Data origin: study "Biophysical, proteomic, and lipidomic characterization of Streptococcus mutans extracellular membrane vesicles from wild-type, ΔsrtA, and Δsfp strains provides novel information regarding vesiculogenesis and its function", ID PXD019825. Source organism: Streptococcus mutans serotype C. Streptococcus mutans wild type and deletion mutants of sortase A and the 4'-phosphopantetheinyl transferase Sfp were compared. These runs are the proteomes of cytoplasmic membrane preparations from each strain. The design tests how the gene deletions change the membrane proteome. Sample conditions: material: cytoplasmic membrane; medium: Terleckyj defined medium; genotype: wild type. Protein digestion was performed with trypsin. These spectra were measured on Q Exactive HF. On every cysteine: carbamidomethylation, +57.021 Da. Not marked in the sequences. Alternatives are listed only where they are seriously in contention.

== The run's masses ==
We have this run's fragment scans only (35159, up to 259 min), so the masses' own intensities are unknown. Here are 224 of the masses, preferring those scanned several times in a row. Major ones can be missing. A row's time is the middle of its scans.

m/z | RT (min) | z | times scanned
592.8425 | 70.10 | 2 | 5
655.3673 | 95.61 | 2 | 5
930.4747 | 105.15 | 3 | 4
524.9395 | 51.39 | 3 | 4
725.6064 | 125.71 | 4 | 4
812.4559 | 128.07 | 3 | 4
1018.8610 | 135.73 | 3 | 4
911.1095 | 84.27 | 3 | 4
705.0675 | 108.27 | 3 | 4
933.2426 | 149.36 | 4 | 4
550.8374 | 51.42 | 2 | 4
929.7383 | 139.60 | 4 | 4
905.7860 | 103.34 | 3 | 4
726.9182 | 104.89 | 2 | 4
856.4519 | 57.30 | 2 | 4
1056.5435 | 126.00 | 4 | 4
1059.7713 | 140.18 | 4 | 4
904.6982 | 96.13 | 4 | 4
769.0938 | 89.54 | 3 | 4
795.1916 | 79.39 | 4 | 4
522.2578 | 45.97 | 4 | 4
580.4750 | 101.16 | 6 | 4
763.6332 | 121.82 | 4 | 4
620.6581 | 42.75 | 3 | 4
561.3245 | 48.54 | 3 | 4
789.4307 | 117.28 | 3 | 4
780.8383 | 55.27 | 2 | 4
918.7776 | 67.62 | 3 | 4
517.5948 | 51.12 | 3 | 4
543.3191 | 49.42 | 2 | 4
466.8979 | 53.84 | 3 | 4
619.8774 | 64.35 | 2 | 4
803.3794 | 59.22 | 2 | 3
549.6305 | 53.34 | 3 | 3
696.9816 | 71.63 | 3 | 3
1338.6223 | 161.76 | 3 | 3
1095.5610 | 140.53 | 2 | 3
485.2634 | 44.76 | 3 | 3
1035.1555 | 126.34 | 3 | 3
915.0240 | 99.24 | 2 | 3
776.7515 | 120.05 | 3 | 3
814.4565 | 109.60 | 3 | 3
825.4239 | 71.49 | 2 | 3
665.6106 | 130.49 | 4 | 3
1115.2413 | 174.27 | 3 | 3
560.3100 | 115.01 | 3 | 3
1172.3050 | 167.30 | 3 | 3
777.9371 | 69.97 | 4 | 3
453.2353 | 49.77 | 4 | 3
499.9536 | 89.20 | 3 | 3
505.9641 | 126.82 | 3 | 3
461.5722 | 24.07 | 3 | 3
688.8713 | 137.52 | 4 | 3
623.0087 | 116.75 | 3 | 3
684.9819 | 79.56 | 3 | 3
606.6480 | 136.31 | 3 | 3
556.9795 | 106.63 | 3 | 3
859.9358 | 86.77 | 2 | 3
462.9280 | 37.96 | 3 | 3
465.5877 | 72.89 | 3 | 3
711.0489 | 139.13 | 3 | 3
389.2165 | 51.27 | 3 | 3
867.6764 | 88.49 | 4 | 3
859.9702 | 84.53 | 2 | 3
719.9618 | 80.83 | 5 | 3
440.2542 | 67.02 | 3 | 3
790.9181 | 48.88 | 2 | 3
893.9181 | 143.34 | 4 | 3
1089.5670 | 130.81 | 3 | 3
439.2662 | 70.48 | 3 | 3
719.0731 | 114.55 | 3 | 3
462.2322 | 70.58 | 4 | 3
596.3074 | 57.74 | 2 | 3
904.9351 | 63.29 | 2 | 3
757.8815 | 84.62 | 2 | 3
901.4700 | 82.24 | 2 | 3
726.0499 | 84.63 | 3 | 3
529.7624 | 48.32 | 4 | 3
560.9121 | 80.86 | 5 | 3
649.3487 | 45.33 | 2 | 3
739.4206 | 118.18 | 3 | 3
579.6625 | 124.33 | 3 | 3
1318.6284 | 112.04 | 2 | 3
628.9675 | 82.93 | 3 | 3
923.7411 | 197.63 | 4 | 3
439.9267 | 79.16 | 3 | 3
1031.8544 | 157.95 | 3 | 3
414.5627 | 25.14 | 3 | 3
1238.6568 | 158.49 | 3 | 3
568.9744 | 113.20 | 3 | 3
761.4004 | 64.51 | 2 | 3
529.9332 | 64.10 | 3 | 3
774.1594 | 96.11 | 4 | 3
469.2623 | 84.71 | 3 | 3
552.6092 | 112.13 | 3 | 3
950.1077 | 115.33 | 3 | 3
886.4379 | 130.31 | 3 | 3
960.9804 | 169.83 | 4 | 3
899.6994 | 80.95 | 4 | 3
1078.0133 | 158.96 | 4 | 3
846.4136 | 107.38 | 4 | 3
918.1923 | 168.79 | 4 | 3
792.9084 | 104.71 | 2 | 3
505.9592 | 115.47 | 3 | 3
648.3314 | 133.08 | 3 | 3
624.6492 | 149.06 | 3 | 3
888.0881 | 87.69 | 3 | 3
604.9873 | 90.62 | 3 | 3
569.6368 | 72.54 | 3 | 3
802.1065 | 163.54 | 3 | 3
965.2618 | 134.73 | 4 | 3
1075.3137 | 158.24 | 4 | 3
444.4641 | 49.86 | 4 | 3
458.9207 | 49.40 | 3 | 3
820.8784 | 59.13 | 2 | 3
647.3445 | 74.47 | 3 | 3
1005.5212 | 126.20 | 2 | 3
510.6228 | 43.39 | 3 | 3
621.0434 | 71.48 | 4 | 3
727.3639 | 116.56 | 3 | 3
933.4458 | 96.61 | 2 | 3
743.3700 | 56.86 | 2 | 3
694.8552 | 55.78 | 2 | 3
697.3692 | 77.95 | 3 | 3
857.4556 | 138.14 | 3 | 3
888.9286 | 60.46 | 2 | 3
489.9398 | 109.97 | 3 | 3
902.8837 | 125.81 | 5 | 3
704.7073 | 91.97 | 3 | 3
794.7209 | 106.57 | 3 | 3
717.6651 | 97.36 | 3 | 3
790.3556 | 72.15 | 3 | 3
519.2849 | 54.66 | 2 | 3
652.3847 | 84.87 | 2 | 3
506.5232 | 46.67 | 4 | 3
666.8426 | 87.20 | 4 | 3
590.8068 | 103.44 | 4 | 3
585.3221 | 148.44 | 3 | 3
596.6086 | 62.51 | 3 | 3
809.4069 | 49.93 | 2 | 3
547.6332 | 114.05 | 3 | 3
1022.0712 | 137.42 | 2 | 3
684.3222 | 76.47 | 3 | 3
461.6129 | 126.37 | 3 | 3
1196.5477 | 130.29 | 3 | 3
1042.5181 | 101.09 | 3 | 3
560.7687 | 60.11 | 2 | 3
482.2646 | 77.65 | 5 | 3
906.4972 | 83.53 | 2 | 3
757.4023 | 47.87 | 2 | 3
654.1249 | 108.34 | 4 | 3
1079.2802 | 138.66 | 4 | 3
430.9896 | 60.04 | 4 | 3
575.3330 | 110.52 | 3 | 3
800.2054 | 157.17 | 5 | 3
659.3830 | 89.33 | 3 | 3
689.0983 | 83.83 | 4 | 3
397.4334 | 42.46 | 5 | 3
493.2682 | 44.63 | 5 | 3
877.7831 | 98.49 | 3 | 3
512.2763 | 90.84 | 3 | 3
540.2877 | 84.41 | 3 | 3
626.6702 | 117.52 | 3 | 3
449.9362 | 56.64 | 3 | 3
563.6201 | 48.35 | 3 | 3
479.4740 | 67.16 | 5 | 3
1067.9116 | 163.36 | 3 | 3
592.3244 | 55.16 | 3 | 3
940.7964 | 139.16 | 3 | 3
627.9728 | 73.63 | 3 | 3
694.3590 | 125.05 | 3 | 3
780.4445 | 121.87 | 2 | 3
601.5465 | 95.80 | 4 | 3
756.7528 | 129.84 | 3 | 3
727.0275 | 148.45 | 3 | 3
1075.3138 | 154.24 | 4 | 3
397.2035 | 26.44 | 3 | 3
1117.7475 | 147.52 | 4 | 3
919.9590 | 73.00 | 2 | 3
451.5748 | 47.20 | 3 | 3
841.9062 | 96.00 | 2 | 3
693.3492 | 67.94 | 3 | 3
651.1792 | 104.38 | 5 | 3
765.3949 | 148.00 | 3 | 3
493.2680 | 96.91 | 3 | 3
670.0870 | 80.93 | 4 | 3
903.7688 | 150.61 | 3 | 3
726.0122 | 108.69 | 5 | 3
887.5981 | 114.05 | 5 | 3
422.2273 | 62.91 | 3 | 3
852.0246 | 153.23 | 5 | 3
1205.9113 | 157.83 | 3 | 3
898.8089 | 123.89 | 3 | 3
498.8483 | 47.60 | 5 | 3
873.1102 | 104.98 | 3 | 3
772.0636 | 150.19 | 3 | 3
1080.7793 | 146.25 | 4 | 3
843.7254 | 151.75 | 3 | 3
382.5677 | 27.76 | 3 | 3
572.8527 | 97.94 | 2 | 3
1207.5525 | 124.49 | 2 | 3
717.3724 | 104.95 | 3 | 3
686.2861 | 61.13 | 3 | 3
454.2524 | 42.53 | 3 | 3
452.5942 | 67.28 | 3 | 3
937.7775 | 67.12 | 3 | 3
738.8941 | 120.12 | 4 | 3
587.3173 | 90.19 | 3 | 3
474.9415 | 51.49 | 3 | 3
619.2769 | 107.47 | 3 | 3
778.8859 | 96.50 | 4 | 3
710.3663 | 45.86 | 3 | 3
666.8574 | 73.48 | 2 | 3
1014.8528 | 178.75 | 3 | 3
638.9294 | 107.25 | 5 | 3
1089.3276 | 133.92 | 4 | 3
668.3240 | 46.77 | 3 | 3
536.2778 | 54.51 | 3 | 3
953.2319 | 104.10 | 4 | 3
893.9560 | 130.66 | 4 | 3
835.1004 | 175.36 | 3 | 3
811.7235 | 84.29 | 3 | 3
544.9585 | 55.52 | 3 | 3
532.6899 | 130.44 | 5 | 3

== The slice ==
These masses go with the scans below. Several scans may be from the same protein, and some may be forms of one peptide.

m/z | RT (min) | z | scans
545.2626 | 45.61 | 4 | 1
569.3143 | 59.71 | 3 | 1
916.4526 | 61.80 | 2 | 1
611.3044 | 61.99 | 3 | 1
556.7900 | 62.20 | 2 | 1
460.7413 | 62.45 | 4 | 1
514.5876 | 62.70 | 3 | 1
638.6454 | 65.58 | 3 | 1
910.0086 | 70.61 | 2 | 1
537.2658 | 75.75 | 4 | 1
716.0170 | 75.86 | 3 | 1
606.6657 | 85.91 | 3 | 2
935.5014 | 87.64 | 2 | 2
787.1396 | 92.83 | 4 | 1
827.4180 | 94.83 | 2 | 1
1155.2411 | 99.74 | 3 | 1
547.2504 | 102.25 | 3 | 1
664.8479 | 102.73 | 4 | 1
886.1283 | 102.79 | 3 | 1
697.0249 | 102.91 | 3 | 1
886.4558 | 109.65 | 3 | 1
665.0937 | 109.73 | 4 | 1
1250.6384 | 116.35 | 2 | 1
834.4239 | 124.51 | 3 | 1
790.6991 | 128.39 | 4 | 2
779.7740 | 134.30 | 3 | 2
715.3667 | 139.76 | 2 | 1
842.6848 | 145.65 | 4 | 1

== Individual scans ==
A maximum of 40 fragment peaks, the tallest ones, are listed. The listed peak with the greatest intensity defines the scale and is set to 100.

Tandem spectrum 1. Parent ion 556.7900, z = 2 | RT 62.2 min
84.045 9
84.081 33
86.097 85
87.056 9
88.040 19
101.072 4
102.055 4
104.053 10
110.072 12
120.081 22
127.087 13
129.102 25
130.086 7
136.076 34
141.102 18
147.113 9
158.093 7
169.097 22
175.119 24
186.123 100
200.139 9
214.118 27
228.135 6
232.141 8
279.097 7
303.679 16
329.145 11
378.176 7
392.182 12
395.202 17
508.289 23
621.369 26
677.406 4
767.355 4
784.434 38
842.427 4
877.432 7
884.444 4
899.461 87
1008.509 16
Best match: NVDYLLYGR [almost certain]
Source protein: Isopentenyl-diphosphate delta-isomerase (fni, Q8DUI9)
Assigned peaks: {"imm(L/I)": 86.097, "a1": 87.056, "imm(D)": 88.040, "imm(Y)": 136.076, "y1-NH3": 158.093, "y1": 175.119, "a2": 186.123, "b2": 214.118, "y2": 232.141, "internal-DY": 279.097, "b3": 329.145, "y3-NH3": 378.176, "internal-DYL": 392.182, "y3": 395.202, "y4": 508.289, "y5": 621.369, "y6": 784.434, "y7": 899.461}

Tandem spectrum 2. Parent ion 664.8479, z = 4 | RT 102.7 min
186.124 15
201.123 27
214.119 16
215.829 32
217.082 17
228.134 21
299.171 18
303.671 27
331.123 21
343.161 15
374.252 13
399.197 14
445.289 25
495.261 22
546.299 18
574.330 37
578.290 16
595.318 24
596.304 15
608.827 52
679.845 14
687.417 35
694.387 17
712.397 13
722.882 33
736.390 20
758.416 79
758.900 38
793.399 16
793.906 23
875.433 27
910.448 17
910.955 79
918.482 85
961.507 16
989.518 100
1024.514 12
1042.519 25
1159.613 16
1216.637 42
Best match: VNGQLTVSENVADLGGLACALEAAKR [almost certain]
Source protein: Endopeptidase (IGS65_006990, A0AAX1K123)
Assigned peaks: {"a2": 186.124, "internal-TV": 201.123, "b2": 214.119, "internal-SE": 217.082, "internal-LGG": 228.134, "internal-GQL": 299.171, "internal-SEN": 331.123, "internal-ENV": 343.161, "y3": 374.252, "b4": 399.197, "y4": 445.289, "y9++": 495.261, "y5": 574.330, "b6-H2O": 595.318, "b6-NH3": 596.304, "y12++": 608.827, "y6": 687.417, "b7-H2O": 694.387, "b7": 712.397, "y14++": 722.882, "b9-H2O": 910.448, "y8": 918.482, "y9": 989.518, "b10-H2O": 1024.514, "b10": 1042.519, "y11": 1159.613, "y12": 1216.637}

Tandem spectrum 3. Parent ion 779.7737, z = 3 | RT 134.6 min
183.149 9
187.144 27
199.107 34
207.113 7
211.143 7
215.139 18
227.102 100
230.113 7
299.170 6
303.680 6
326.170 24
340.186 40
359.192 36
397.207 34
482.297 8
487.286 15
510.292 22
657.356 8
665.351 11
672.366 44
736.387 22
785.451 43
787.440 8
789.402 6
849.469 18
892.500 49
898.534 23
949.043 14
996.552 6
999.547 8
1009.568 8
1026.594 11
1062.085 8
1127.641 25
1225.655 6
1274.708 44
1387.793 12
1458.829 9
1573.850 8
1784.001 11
Best match: LTPELPLDAIFTQILGQKPDK [almost certain]
Source protein: Endopeptidase (IGS65_006990, A0AAX1K123)
Assigned peaks: {"internal-LP-CO": 183.149, "a2": 187.144, "internal-TP": 199.107, "internal-LP": 211.143, "b2": 215.139, "internal-PE": 227.102, "internal-TQ": 230.113, "y5-H2O++": 299.170, "internal-PLD": 326.170, "internal-PEL": 340.186, "y3": 359.192, "internal-PLDA": 397.207, "y4": 487.286, "internal-PLDAI": 510.292, "internal-PLDAIF": 657.356, "internal-PELPLD": 665.351, "y6": 672.366, "y7": 785.451, "y14++": 787.440, "y16++": 892.500, "y8": 898.534, "y17++": 949.043, "y9-NH3": 1009.568, "y9": 1026.594, "y19++": 1062.085, "y10": 1127.641, "y11": 1274.708, "y12": 1387.793, "y13": 1458.829, "y14": 1573.850, "y16": 1784.001}

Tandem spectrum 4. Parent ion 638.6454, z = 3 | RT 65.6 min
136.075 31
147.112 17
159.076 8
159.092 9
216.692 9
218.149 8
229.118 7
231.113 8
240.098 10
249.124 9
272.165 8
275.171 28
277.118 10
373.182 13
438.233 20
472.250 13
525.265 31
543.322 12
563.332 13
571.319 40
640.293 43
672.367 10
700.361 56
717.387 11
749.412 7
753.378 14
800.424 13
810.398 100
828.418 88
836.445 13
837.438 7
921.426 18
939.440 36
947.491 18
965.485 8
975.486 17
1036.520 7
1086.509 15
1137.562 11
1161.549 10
Best match: TDRVVEQFEGLDSYGAK [almost certain]
Source protein: Endopeptidase (IGS65_006990, A0AAX1K123)
Assigned peaks: {"imm(Y)": 136.075, "y1": 147.112, "y2": 218.149, "internal-VE": 229.118, "internal-FE-CO": 249.124, "y3": 275.171, "internal-FE": 277.118, "b3": 373.182, "y4": 438.233, "b4": 472.250, "y5": 525.265, "a5": 543.322, "b5": 571.319, "y6": 640.293, "a6": 672.367, "b6": 700.361, "y7": 753.378, "a7": 800.424, "y8": 810.398, "b7": 828.418, "y9-H2O": 921.426, "y9": 939.440, "a8": 947.491, "b8": 975.486, "y10": 1086.509, "b10": 1161.549}

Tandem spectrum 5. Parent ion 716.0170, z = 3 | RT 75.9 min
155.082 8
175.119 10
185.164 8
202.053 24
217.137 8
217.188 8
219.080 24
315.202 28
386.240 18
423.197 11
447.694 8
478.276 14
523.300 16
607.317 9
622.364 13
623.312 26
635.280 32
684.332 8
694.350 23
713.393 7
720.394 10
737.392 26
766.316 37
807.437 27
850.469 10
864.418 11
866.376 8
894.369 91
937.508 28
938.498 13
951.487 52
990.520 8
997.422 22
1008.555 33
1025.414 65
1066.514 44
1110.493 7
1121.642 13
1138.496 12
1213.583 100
Best match: ARDEYMQMLASIDVHAPAK [almost certain]
Source protein: Endopeptidase (IGS65_006990, A0AAX1K123)
Assigned peaks: {"y3": 315.202, "y4": 386.240, "internal-DVHA": 423.197, "b7++": 447.694, "y5": 523.300, "y6": 622.364, "b5": 635.280, "y7": 737.392, "b6": 766.316, "y8": 850.469, "a7": 866.376, "b7": 894.369, "y9": 937.508, "y10-H2O": 990.520, "a8": 997.422, "y10": 1008.555, "b8": 1025.414, "y11": 1121.642, "b9": 1138.496}
Likely also present: AM(ox)FDGSSIEGFVR, 2+, precursor 716.33. Ions: y1 175.119, b2 219.080, y4 478.276, y5 607.317, y7 807.437, y9 951.487, y10 1066.514, y11 1213.583

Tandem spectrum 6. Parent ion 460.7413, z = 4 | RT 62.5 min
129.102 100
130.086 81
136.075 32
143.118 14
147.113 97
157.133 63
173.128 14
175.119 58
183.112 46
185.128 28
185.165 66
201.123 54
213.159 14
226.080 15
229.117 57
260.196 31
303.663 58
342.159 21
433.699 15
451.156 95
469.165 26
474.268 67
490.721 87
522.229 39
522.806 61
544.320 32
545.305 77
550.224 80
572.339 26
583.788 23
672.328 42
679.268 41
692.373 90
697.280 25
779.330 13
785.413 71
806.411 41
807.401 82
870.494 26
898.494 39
Best match: ESHDVEVSALRDELLK [highly likely]
Source protein: pyridoxal kinase (thiD, Q8DWH0)
Assigned peaks: {"y1-H2O": 129.102, "y1-NH3": 130.086, "y1": 147.113, "b4-H2O++": 226.080, "y2": 260.196, "b4-H2O": 451.156, "b4": 469.165, "y9++": 522.806, "b5-H2O": 550.224, "y10++": 572.339, "b6-H2O": 679.268, "b6": 697.280}

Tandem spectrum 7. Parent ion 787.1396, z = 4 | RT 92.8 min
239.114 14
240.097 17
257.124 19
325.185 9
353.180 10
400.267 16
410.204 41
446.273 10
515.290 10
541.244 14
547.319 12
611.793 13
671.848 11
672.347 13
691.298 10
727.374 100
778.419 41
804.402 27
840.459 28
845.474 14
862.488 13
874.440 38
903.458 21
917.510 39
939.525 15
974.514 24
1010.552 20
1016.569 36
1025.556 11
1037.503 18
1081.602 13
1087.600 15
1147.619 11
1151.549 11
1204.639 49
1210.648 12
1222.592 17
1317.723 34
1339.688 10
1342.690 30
Best match: VRLQDDFYNAVNGQWEEAAVIPDDKPR [almost certain]
Source protein: Endopeptidase (IGS65_006990, A0AAX1K123)
Assigned peaks: {"y3": 400.267, "y4": 515.290, "b10++": 611.793, "b6": 727.374, "y7": 840.459, "b7": 874.440, "y8": 939.525, "y9": 1010.552, "b8": 1037.503, "y10": 1081.602, "b9": 1151.549, "y11": 1210.648, "b10": 1222.592, "y12": 1339.688}
Likely also present: QQIGMVLQETWLK, 2+, precursor 787.42. Ions: b2 257.124, y3 446.273, y7 917.510, y9 1147.619, y10 1204.639, y11 1317.723

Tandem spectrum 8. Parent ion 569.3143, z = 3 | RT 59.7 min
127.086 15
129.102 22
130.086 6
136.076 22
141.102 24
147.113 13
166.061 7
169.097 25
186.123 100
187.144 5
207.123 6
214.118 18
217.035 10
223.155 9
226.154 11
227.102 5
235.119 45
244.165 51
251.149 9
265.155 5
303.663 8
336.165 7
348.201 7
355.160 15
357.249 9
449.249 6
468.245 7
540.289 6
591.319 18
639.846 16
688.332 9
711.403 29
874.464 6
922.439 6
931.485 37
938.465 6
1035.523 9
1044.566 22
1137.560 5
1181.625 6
Best match: NVITPHIGYPEQLPK [almost certain]
Source protein: Endopeptidase (IGS65_006990, A0AAX1K123)
Assigned peaks: {"y1-H2O": 129.102, "y1-NH3": 130.086, "imm(Y)": 136.076, "y1": 147.113, "a2": 186.123, "internal-PH-CO": 207.123, "b2": 214.118, "internal-HI-CO": 223.155, "y2-H2O": 226.154, "internal-PE": 227.102, "internal-PH": 235.119, "y2": 244.165, "internal-HI": 251.149, "internal-TPH": 336.165, "internal-PHI": 348.201, "internal-PEQ": 355.160, "y3": 357.249, "internal-ITPH": 449.249, "internal-PEQL": 468.245, "y10++": 591.319, "y11++": 639.846, "y6": 711.403, "y7": 874.464, "y8": 931.485, "y9": 1044.566, "y10": 1181.625}

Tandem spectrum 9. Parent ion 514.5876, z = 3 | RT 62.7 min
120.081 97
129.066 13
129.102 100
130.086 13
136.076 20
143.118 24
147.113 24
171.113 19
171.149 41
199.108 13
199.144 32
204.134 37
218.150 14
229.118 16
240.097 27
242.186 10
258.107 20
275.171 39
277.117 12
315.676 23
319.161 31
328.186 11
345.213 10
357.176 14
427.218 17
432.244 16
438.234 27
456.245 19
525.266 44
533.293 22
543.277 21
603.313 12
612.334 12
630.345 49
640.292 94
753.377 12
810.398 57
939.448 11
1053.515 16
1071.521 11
Compared with scan 4, the neutral mass is about 372.17 Da lighter. Recurring here: scan 4's y2, y3, y4, y5, y6, y7, y8 and y9. Shifted by that mass: scan 4's b5 to 199.144 (b2 here), b6 to 328.186 (b3 here), b7 to 456.245 (b4 here), b8 to 603.313 (b5 here).
Best match: VVEQFEGLDSYGAK [almost certain]
Source protein: Endopeptidase (IGS65_006990, A0AAX1K123)
Assigned peaks: {"imm(F)": 120.081, "internal-GA": 129.066, "y1-H2O": 129.102, "y1-NH3": 130.086, "imm(Y)": 136.076, "internal-GL-CO": 143.118, "y1": 147.113, "internal-GL": 171.113, "a2": 171.149, "b2": 199.144, "y2": 218.150, "internal-VE": 229.118, "internal-EQ-H2O": 240.097, "internal-EQ": 258.107, "y3": 275.171, "internal-FE": 277.117, "b3": 328.186, "internal-VEQ": 357.176, "y4": 438.234, "b4": 456.245, "y5": 525.266, "b5": 603.313, "y6": 640.292, "y7": 753.377, "y8": 810.398, "y9": 939.448}
Likely also present: IKNIDRPGLMSSLPTIDGK, 4+, precursor 514.54. Ions: y2 204.134, b2 242.186, y3 319.161, y4 432.244, y5 533.293, y6 630.345

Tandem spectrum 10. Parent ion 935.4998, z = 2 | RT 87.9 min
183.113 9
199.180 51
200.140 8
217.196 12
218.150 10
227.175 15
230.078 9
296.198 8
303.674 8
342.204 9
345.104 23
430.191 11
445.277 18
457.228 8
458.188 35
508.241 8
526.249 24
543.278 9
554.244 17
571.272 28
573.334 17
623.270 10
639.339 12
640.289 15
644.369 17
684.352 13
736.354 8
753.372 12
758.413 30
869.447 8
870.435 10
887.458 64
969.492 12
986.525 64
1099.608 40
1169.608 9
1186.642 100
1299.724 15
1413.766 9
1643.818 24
Best match: IIDDNLSLVENAQNLAK [almost certain]
Source protein: a variant or close relative of Endopeptidase (IGS65_006990, A0AAX1K123)
Assigned peaks: {"a2": 199.180, "y2-H2O": 200.140, "y2": 218.150, "b2": 227.175, "internal-DN": 230.078, "b3": 342.204, "internal-DDN": 345.104, "internal-DNLS": 430.191, "y4": 445.277, "b4": 457.228, "internal-IDDN": 458.188, "a5": 543.278, "b5-NH3": 554.244, "b5": 571.272, "y5": 573.334, "y6": 644.369, "b6": 684.352, "b7-H2O": 753.372, "y7": 758.413, "y8-H2O": 869.447, "y8-NH3": 870.435, "y8": 887.458, "y9-NH3": 969.492, "y9": 986.525, "y10": 1099.608, "y11-NH3": 1169.608, "y11": 1186.642, "y12": 1299.724, "y13": 1413.766, "y15": 1643.818}

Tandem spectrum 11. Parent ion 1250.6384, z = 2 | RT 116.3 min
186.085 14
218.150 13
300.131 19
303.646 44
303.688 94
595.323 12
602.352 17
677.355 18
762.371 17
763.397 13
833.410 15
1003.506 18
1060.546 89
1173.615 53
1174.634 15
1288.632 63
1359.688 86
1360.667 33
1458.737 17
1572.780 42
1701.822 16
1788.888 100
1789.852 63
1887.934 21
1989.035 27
Against scan 2, this peptide measures about 156.10 Da lighter. Moved by the same mass: that scan's y3 to 218.150 (y2 here), y8 to 762.371 (y7 here), y9 to 833.410 (y8 here), y11 to 1003.506 (y10 here), y12 to 1060.546 (y11 here).
Best match: VNGQLTVSENVADLGGLACALEAAK [almost certain]
Source protein: Endopeptidase (IGS65_006990, A0AAX1K123)
Assigned peaks: {"internal-GQ": 186.085, "y2": 218.150, "b6-H2O": 595.323, "y6": 602.352, "y7": 762.371, "y8": 833.410, "y10": 1003.506, "y11": 1060.546, "y12": 1173.615, "y13": 1288.632, "y14": 1359.688, "y15": 1458.737, "y16": 1572.780, "y17": 1701.822, "y18": 1788.888, "y19": 1887.934, "y20": 1989.035}

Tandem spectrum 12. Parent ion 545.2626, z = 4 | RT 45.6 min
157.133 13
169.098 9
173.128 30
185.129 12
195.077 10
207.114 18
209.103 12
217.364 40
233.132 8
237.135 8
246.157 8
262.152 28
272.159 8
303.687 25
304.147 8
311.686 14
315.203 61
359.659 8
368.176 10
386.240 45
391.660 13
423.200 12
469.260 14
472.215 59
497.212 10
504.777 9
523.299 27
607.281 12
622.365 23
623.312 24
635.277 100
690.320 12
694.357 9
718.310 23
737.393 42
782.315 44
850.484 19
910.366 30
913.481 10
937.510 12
Compared with scan 5, this peptide measures about 31.99 Da heavier. Shared peaks include that scan's b5, y3, y4, y5, y6, y7, y8 and y9.
Best match: ARDEYM(ox)QM(ox)LASIDVHAPAK [almost certain]
Source protein: Endopeptidase (IGS65_006990, A0AAX1K123)
Assigned peaks: {"internal-LA-CO": 157.133, "internal-AP": 169.098, "internal-LA": 185.129, "internal-HA": 209.103, "internal-VH": 237.135, "y5++": 262.152, "internal-LAS": 272.159, "y6++": 311.686, "y3": 315.203, "y4": 386.240, "b6++": 391.660, "internal-DVHA": 423.200, "y9++": 469.260, "b4": 472.215, "y10++": 504.777, "y5": 523.299, "a5": 607.281, "y6": 622.365, "b5": 635.277, "y7": 737.393, "b6": 782.315, "y8": 850.484, "b7": 910.366, "y9": 937.510}

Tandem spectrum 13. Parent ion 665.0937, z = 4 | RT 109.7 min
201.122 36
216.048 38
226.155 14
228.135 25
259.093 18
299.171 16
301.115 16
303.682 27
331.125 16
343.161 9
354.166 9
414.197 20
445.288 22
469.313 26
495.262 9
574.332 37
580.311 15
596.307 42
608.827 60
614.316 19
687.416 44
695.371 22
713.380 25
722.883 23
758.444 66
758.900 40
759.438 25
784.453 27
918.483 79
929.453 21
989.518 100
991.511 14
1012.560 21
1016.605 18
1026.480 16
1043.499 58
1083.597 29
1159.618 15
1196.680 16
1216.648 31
Compared with scan 2, the neutral mass is about 0.98 Da heavier. The peaks in common include that scan's y6, y8, y9, y9++, y11, y12, y12++ and y14++. Moved by the same mass: scan 2's b7 to 713.380, b10 to 1043.499.
Best match: VN(deam)GQLTVSENVADLGGLACALEAAKR [highly likely] or VNGQ(deam)LTVSENVADLGGLACALEAAKR [less likely]
Source protein: Endopeptidase (IGS65_006990, A0AAX1K123)
Assigned peaks for the first candidate: {"internal-TV": 201.122, "internal-LGG": 228.135, "internal-GQL": 299.171, "internal-N(deam)GQ": 301.115, "internal-SEN": 331.125, "internal-ENV": 343.161, "internal-N(deam)GQL": 414.197, "y4": 445.288, "y9++": 495.262, "y5": 574.332, "y11++": 580.311, "b6-H2O": 596.307, "y12++": 608.827, "b6": 614.316, "y6": 687.416, "b7-H2O": 695.371, "b7": 713.380, "y14++": 722.883, "y7": 758.444, "y8": 918.483, "b9": 929.453, "y9": 989.518, "b10-NH3": 1026.480, "b10": 1043.499, "y11": 1159.618, "y12": 1216.648}

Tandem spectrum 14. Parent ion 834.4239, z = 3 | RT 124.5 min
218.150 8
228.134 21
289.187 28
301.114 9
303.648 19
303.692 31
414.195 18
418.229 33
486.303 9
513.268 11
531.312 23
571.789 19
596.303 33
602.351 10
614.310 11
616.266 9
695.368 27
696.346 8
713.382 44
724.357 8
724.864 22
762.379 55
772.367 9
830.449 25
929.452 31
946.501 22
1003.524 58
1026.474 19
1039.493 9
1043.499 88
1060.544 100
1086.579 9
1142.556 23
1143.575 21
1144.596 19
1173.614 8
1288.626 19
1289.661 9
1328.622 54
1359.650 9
Compared with scan 11, this peptide measures about 0.99 Da heavier. Shared peaks include that scan's y2, y6, y7, y10 and y11.
Best match: VN(deam)GQLTVSENVADLGGLACALEAAK [highly likely] or VNGQ(deam)LTVSENVADLGGLACALEAAK [less likely]
Source protein: Endopeptidase (IGS65_006990, A0AAX1K123)
Assigned peaks for the first candidate: {"y2": 218.150, "internal-LGG": 228.134, "y3": 289.187, "internal-N(deam)GQ": 301.114, "internal-N(deam)GQL": 414.195, "y4": 418.229, "b5": 513.268, "y5": 531.312, "b6-H2O": 596.303, "y6": 602.351, "b6": 614.310, "b7-H2O": 695.368, "b7": 713.382, "y7": 762.379, "b9": 929.452, "y9": 946.501, "y10": 1003.524, "b10-NH3": 1026.474, "b10": 1043.499, "y11": 1060.544, "b11": 1142.556, "b13": 1328.622}

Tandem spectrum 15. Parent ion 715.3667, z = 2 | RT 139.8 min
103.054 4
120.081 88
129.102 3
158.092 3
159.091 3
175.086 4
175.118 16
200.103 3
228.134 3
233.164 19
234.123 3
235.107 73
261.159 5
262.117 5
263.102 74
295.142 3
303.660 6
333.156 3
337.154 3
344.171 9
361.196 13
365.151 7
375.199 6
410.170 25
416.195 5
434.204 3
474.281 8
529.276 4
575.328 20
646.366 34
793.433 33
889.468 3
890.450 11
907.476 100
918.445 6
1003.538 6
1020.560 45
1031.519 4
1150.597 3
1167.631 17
Best match: DFFINFATIWR [almost certain]
Source protein: Endopeptidase (IGS65_006990, A0AAX1K123)
Assigned peaks: {"imm(F)": 120.081, "y1-NH3": 158.092, "imm(W)": 159.091, "y1": 175.118, "internal-IN": 228.134, "internal-FI-CO": 233.164, "internal-NF-CO": 234.123, "a2": 235.107, "internal-FI": 261.159, "internal-NF": 262.117, "b2": 263.102, "internal-FF": 295.142, "internal-NFA": 333.156, "y2-NH3": 344.171, "y2": 361.196, "internal-FIN": 375.199, "b3": 410.170, "internal-NFAT": 434.204, "y3": 474.281, "y4": 575.328, "y5": 646.366, "y6": 793.433, "y7-H2O": 889.468, "y7-NH3": 890.450, "y7": 907.476, "y8-NH3": 1003.538, "y8": 1020.560, "y9-NH3": 1150.597, "y9": 1167.631}

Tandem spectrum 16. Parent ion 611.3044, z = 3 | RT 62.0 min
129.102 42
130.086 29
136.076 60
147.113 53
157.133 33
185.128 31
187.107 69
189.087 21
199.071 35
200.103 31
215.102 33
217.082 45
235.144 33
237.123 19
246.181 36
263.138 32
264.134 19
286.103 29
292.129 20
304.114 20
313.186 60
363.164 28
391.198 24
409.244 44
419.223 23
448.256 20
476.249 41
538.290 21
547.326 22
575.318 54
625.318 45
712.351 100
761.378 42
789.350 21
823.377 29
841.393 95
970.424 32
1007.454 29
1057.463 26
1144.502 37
Best match: LAQYVLSSEESSEYVK [almost certain]
Source protein: Endopeptidase (IGS65_006990, A0AAX1K123)
Assigned peaks: {"y1-H2O": 129.102, "y1-NH3": 130.086, "imm(Y)": 136.076, "y1": 147.113, "a2": 157.133, "b2": 185.128, "internal-SE-CO": 189.087, "internal-SE-H2O": 199.071, "internal-AQ": 200.103, "internal-SE": 217.082, "internal-YV-CO": 235.144, "y2": 246.181, "internal-YV": 263.138, "internal-QY-CO": 264.134, "internal-SSE-H2O": 286.103, "internal-QY": 292.129, "internal-SSE": 304.114, "b3": 313.186, "internal-AQY": 363.164, "internal-QYV": 391.198, "y3": 409.244, "a4": 448.256, "b4": 476.249, "y4": 538.290, "a5": 547.326, "b5": 575.318, "y5": 625.318, "y6": 712.351, "y7-H2O": 823.377, "y7": 841.393, "y9": 1057.463, "y10": 1144.502}

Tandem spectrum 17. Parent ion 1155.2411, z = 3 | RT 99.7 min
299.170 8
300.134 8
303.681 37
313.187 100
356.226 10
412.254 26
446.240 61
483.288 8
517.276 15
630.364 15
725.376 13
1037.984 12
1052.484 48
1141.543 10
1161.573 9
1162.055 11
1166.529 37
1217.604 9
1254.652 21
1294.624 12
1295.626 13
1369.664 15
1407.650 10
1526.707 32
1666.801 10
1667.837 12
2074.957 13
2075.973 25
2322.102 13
Best match: LAQVADTCGLLFVTGSYSTALKNPDDTSYQVK via the M+1 peak [highly likely]
Source protein: Isopentenyl-diphosphate delta-isomerase (fni, Q8DUI9)
Assigned peaks: {"internal-AQV": 299.170, "b3": 313.187, "y3-H2O": 356.226, "b4": 412.254, "b5": 483.288, "y6": 725.376, "y19++": 1037.984, "y9": 1052.484, "y10": 1166.529, "y22++": 1217.604, "b24++": 1254.652, "y11": 1294.624, "y11 iso1": 1295.626, "b26++": 1369.664, "y15": 1666.801, "y19": 2074.957, "y19 iso1": 2075.973}

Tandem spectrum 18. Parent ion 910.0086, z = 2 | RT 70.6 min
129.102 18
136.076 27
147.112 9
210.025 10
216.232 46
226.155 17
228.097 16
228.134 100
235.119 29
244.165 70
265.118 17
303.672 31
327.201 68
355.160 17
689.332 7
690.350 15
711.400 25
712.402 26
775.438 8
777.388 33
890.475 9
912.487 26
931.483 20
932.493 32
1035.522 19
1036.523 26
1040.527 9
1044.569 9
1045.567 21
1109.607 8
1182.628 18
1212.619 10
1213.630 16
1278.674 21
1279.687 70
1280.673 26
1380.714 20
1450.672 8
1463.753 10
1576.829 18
Relative to scan 8, the neutral mass is about 113.08 Da heavier. Shared peaks include that scan's y1, y2, y6, y8 and y9. Shifted by that mass: that scan's b2 to 327.201 (b3 here).
Best match: LNVITPHIGYPEQLPK [almost certain]
Source protein: Endopeptidase (IGS65_006990, A0AAX1K123)
Assigned peaks: {"y1-H2O": 129.102, "imm(Y)": 136.076, "y1": 147.112, "y2-H2O": 226.155, "b2": 228.134, "y2": 244.165, "b3": 327.201, "internal-PEQ": 355.160, "y6": 711.400, "b7": 775.438, "y8": 931.483, "y9": 1044.569, "y11": 1278.674}

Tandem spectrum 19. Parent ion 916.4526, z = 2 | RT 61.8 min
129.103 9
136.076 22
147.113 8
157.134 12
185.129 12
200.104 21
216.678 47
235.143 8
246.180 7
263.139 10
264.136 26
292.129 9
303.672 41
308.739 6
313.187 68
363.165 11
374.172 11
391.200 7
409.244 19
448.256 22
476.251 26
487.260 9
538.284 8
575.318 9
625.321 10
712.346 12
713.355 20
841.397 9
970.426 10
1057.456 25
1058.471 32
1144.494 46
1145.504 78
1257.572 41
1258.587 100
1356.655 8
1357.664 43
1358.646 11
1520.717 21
Same neutral mass as scan 16, in a different charge state and at about the same time. The peaks in common include scan 16's y2, y3, y4, y5, y6, y7, y9 and y10.
Best match: LAQYVLSSEESSEYVK [almost certain]
Source protein: Endopeptidase (IGS65_006990, A0AAX1K123)
Assigned peaks: {"y1-H2O": 129.103, "imm(Y)": 136.076, "y1": 147.113, "a2": 157.134, "b2": 185.129, "y2": 246.180, "b3": 313.187, "internal-AQY": 363.165, "internal-QYV": 391.200, "y3": 409.244, "a4": 448.256, "b4": 476.251, "y4": 538.284, "b5": 575.318, "y5": 625.321, "y6": 712.346, "y7": 841.397, "y8": 970.426, "y9": 1057.456, "y10": 1144.494, "y11": 1257.572, "y12": 1356.655}

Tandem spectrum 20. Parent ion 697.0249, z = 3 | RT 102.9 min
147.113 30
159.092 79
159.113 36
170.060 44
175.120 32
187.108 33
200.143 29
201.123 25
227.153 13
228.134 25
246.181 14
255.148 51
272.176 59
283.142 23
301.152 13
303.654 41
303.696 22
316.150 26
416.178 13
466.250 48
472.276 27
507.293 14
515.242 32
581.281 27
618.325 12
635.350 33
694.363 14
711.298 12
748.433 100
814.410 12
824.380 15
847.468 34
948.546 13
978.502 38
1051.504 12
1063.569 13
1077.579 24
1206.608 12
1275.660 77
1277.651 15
Best match: WLDGKDVPDDSILQNFVK [highly likely]
Source protein: Endopeptidase (IGS65_006990, A0AAX1K123)
Assigned peaks: {"y1": 147.113, "imm(W)": 159.092, "y2": 246.181, "a2": 272.176, "internal-DGK": 301.152, "internal-DSI": 316.150, "internal-DGKD": 416.178, "y4": 507.293, "y5-NH3": 618.325, "y5": 635.350, "y6": 748.433, "b7": 814.410, "y8": 948.546, "y9": 1063.569, "y11": 1275.660}

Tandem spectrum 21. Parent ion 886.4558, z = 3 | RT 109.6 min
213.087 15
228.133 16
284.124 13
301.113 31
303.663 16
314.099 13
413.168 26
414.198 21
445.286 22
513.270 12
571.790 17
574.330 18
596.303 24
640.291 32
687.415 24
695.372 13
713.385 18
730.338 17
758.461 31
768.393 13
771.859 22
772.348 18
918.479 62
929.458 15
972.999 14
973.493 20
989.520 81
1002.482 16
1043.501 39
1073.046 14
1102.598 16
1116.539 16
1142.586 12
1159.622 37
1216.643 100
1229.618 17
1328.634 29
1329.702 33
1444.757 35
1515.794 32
Same neutral mass as scan 13, in a different charge state and at about the same time. The peaks in common include scan 13's y4, y5, y6, y7, y8, y9, y11 and y12.
Best match: VN(deam)GQLTVSENVADLGGLACALEAAKR [highly likely]
Source protein: Endopeptidase (IGS65_006990, A0AAX1K123)
Assigned peaks: {"internal-LGG": 228.133, "internal-N(deam)GQ": 301.113, "internal-N(deam)GQL": 414.198, "y4": 445.286, "b5": 513.270, "y5": 574.330, "b6-H2O": 596.303, "y6": 687.415, "b7-H2O": 695.372, "b7": 713.385, "y7": 758.461, "y8": 918.479, "b9": 929.458, "y19++": 972.999, "y19++ iso1": 973.493, "y9": 989.520, "b10": 1043.501, "y21++": 1073.046, "y10": 1102.598, "b11": 1142.586, "y11": 1159.622, "y12": 1216.643, "b13": 1328.634, "y14": 1444.757, "y15": 1515.794}

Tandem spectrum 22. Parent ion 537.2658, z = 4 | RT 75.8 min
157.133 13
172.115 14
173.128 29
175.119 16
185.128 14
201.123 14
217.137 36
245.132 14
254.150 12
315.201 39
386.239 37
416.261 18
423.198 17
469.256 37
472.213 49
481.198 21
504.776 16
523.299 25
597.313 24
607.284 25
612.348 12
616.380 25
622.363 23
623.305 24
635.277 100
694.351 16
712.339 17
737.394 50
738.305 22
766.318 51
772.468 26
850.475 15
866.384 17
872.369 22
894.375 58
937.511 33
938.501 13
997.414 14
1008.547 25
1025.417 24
The same neutral mass as scan 5, at another charge and at about the same time. The peaks in common include that scan's y3, y4, y5, y6, y7, y8, y9 and y10.
Best match: ARDEYMQMLASIDVHAPAK [almost certain]
Source protein: Endopeptidase (IGS65_006990, A0AAX1K123)
Assigned peaks: {"internal-LA-CO": 157.133, "internal-LA": 185.128, "y2-NH3": 201.123, "internal-ML-CO": 217.137, "internal-ML": 245.132, "y3": 315.201, "y4": 386.239, "internal-DVHA": 423.198, "y9++": 469.256, "b4": 472.213, "y10++": 504.776, "y5": 523.299, "a5": 607.284, "y6": 622.363, "b5": 635.277, "y7": 737.394, "b6": 766.318, "y8": 850.475, "a7": 866.384, "b7": 894.375, "y9": 937.511, "a8": 997.414, "y10": 1008.547, "b8": 1025.417}

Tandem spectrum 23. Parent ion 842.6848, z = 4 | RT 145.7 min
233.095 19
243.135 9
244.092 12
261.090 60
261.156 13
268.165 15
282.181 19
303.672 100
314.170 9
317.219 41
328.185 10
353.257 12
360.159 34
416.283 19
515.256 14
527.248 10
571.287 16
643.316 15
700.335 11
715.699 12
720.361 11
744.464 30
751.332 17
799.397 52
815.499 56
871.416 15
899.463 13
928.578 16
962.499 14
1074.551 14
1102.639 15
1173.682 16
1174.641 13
Best match: MEVLDYPLLANNNIGAGCTFASSIASQIVLGK via the M+1 peak [more likely than not]
Source protein: pyridoxal kinase (thiD, Q8DWH0), if the peptide is right
Assigned peaks: {"a2": 233.095, "b2": 261.090, "y3": 317.219, "internal-VLD": 328.185, "b3": 360.159, "y4": 416.283, "y7": 744.464, "b6": 751.332, "y8": 815.499, "y9": 928.578, "b9": 1074.551, "y11": 1102.639, "y12": 1173.682}

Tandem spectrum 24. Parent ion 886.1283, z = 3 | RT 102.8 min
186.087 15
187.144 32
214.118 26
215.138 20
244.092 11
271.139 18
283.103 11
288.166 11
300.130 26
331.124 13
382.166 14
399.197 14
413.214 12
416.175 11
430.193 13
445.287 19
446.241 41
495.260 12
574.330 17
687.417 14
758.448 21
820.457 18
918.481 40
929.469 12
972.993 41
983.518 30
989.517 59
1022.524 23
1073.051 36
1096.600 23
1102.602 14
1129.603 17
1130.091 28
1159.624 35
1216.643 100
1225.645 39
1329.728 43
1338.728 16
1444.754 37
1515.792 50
The same neutral mass as scan 2, in a different charge state and at about the same time. The peaks in common include scan 2's y4, y5, y6, y8, y9, y9++, y11 and y12.
Best match: VNGQLTVSENVADLGGLACALEAAKR [almost certain]
Source protein: Endopeptidase (IGS65_006990, A0AAX1K123)
Assigned peaks: {"internal-GQ": 186.087, "internal-LT-CO": 187.144, "b2": 214.118, "internal-LT": 215.138, "internal-EN": 244.092, "b3": 271.139, "internal-NGQ": 300.130, "internal-SEN": 331.124, "b4": 399.197, "internal-NGQL": 413.214, "internal-VSEN": 430.193, "y4": 445.287, "y9++": 495.260, "y5": 574.330, "y6": 687.417, "y7": 758.448, "y8": 918.481, "y18++": 929.469, "y19++": 972.993, "y9": 989.517, "y20++": 1022.524, "y21++": 1073.051, "y10": 1102.602, "y11": 1159.624, "y12": 1216.643, "y13": 1329.728, "y14": 1444.754, "y15": 1515.792}

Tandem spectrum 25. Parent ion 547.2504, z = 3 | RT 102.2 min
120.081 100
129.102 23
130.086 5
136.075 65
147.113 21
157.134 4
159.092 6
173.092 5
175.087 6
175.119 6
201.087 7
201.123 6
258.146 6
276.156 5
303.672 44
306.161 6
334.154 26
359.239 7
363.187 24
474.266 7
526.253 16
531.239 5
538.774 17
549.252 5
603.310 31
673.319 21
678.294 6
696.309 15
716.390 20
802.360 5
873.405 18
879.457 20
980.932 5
Best match: FWTNFAAEFYSEK [almost certain]
Source protein: Endopeptidase (IGS65_006990, A0AAX1K123)
Assigned peaks: {"imm(F)": 120.081, "y1-H2O": 129.102, "y1-NH3": 130.086, "imm(Y)": 136.075, "y1": 147.113, "imm(W)": 159.092, "y3-H2O++": 173.092, "internal-AE": 201.087, "y2-H2O": 258.146, "y2": 276.156, "a2": 306.161, "b2": 334.154, "y3": 363.187, "y4": 526.253, "b4-H2O": 531.239, "b4": 549.252, "y5": 673.319, "b5-H2O": 678.294, "b5": 696.309, "y6": 802.360, "y7": 873.405}

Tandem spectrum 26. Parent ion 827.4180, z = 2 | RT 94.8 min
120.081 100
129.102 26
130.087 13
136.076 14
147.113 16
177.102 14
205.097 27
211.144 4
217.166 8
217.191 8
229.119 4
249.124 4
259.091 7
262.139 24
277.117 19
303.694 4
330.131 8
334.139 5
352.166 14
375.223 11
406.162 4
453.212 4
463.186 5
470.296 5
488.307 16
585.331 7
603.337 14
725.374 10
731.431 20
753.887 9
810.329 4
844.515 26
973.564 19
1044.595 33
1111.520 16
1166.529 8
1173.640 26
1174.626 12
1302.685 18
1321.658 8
Best match: FGFEEAEIKDLLDK [highly likely]
Source protein: Endopeptidase (IGS65_006990, A0AAX1K123)
Assigned peaks: {"imm(F)": 120.081, "y1-H2O": 129.102, "y1-NH3": 130.087, "y1": 147.113, "a2": 177.102, "b2": 205.097, "internal-DL": 229.119, "internal-FE-CO": 249.124, "internal-EE": 259.091, "y2": 262.139, "internal-FE": 277.117, "internal-EEA": 330.131, "internal-GFE": 334.139, "b3": 352.166, "y3": 375.223, "internal-FEE": 406.162, "internal-GFEE": 463.186, "y4-H2O": 470.296, "y4": 488.307, "y5-H2O": 585.331, "y5": 603.337, "y12++": 725.374, "y6": 731.431, "y13++": 753.887, "b7": 810.329, "y7": 844.515, "y8": 973.564, "y9": 1044.595, "b10": 1166.529, "y10": 1173.640, "y11": 1302.685}

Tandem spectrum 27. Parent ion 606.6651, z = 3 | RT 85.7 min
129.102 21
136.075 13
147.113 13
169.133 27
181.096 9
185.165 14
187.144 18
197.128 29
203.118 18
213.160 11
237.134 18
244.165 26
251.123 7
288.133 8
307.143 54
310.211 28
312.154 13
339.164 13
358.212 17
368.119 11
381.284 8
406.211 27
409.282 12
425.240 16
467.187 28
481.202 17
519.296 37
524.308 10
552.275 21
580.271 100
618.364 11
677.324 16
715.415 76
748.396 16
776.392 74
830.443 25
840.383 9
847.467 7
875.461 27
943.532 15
Best match: VHDDLPVVLDPVLVCK [almost certain]
Source protein: pyridoxal kinase (thiD, Q8DWH0)
Assigned peaks: {"y1-H2O": 129.102, "y1": 147.113, "internal-PV-CO": 169.133, "internal-VL-CO": 185.165, "internal-PV": 197.128, "internal-VL": 213.160, "b2": 237.134, "y2": 307.143, "internal-LPV": 310.211, "internal-DPV": 312.154, "b6++": 339.164, "y6++": 358.212, "internal-HDD": 368.119, "y3": 406.211, "internal-LPVV": 409.282, "internal-DLPV": 425.240, "b4": 467.187, "internal-HDDL": 481.202, "y4": 519.296, "internal-PVVLD": 524.308, "a5": 552.275, "b5": 580.271, "y5": 618.364, "b6": 677.324, "y6": 715.415, "a7": 748.396, "b7": 776.392, "y7": 830.443, "a8": 847.467, "b8": 875.461, "y8": 943.532}

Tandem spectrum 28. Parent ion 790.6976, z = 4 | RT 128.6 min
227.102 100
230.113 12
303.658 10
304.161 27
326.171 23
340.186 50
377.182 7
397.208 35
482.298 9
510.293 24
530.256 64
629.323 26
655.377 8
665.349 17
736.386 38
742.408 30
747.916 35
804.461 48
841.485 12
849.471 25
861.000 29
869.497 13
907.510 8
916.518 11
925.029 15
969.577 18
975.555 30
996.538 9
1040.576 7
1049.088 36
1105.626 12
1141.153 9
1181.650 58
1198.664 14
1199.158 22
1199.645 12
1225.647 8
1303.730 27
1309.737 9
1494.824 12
Against scan 3, the neutral mass is about 822.46 Da heavier. Shifted by that mass, divided by the ion's charge: scan 3's y3 to 1181.650 (y10 here), y4 to 1309.737 (y11 here), y6 to 1494.824 (y13 here), y14++ to 1198.664 (y21++ here), y16++ to 1303.730 (y23++ here).
Best match: LTPELPLDAIFTQILGQKPDKVIVPEER [almost certain]
Source protein: Endopeptidase (IGS65_006990, A0AAX1K123)
Assigned peaks: {"internal-PE": 227.102, "internal-TQ": 230.113, "y2": 304.161, "internal-PLD": 326.171, "internal-PEL": 340.186, "internal-FTQ": 377.182, "internal-PLDA": 397.208, "internal-PLDAI": 510.293, "y4": 530.256, "y5": 629.323, "y11++": 655.377, "internal-PELPLD": 665.349, "y6": 742.408, "y13++": 747.916, "y14++": 804.461, "y7": 841.485, "y15++": 861.000, "y23+++": 869.497, "y16-NH3++": 916.518, "y16++": 925.029, "y8": 969.577, "y17++": 975.555, "y18-NH3++": 1040.576, "y18++": 1049.088, "y19++": 1105.626, "y20++": 1141.153, "y10": 1181.650, "y21++": 1198.664, "y21++ iso1": 1199.158, "y23++": 1303.730, "y11": 1309.737, "y13": 1494.824}

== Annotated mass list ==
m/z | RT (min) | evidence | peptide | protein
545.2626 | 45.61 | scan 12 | ARDEYM(ox)QM(ox)LASIDVHAPAK | Endopeptidase (A0AAX1K123)
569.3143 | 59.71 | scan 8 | NVITPHIGYPEQLPK | Endopeptidase (A0AAX1K123)
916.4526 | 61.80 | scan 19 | LAQYVLSSEESSEYVK | Endopeptidase (A0AAX1K123)
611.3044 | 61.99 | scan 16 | LAQYVLSSEESSEYVK | Endopeptidase (A0AAX1K123)
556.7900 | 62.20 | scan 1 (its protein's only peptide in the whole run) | NVDYLLYGR | fni (rests on one peptide)
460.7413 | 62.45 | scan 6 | ESHDVEVSALRDELLK | thiD
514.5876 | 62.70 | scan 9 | VVEQFEGLDSYGAK | Endopeptidase (A0AAX1K123)
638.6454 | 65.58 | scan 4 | TDRVVEQFEGLDSYGAK | Endopeptidase (A0AAX1K123)
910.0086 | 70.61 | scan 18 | LNVITPHIGYPEQLPK | Endopeptidase (A0AAX1K123)
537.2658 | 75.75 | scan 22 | ARDEYMQMLASIDVHAPAK | Endopeptidase (A0AAX1K123)
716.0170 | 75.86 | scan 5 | ARDEYMQMLASIDVHAPAK | Endopeptidase (A0AAX1K123)
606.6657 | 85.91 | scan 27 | VHDDLPVVLDPVLVCK | thiD
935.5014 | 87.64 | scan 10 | IIDDNLSLVENAQNLAK | a variant or close relative of Endopeptidase (A0AAX1K123)
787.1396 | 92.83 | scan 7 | VRLQDDFYNAVNGQWEEAAVIPDDKPR | Endopeptidase (A0AAX1K123)
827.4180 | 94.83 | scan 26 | FGFEEAEIKDLLDK | Endopeptidase (A0AAX1K123)
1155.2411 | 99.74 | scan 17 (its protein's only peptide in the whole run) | LAQVADTCGLLFVTGSYSTALKNPDDTSYQVK via the M+1 peak | fni (rests on one peptide)
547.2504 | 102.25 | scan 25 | FWTNFAAEFYSEK | Endopeptidase (A0AAX1K123)
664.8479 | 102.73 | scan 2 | VNGQLTVSENVADLGGLACALEAAKR | Endopeptidase (A0AAX1K123)
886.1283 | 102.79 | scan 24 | VNGQLTVSENVADLGGLACALEAAKR | Endopeptidase (A0AAX1K123)
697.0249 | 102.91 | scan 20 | WLDGKDVPDDSILQNFVK | Endopeptidase (A0AAX1K123)
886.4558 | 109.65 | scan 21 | VN(deam)GQLTVSENVADLGGLACALEAAKR | Endopeptidase (A0AAX1K123)
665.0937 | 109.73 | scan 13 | VN(deam)GQLTVSENVADLGGLACALEAAKR (site uncertain) | Endopeptidase (A0AAX1K123)
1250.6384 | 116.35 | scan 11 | VNGQLTVSENVADLGGLACALEAAK | Endopeptidase (A0AAX1K123)
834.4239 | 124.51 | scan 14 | VN(deam)GQLTVSENVADLGGLACALEAAK (site uncertain) | Endopeptidase (A0AAX1K123)
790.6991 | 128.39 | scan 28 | LTPELPLDAIFTQILGQKPDKVIVPEER | Endopeptidase (A0AAX1K123)
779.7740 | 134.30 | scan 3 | LTPELPLDAIFTQILGQKPDK | Endopeptidase (A0AAX1K123)
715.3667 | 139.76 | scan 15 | DFFINFATIWR | Endopeptidase (A0AAX1K123)
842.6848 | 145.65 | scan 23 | MEVLDYPLLANNNIGAGCTFASSIASQIVLGK via the M+1 peak (uncertain) | thiD, if the peptide is right

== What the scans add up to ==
- Scans 1 and 17: 2 peptides of Isopentenyl-diphosphate delta-isomerase (fni, Q8DUI9). These scans cover residues 74-105 and 316-324 of its 331 residues.
- Scans 2, 3, 4, 5, 7, 8, 9, 10, 11, 12, 13, 14, 15, 16, 18, 19, 20, 21, 22, 24, 25, 26 and 28: 16 peptides of Endopeptidase (IGS65_006990, A0AAX1K123) or of its close relatives.
- Scans 6 and 27: 2 peptides of pyridoxal kinase (thiD, Q8DWH0). These scans cover residues 94-125 of its 255 residues. Scan 23 may belong here too.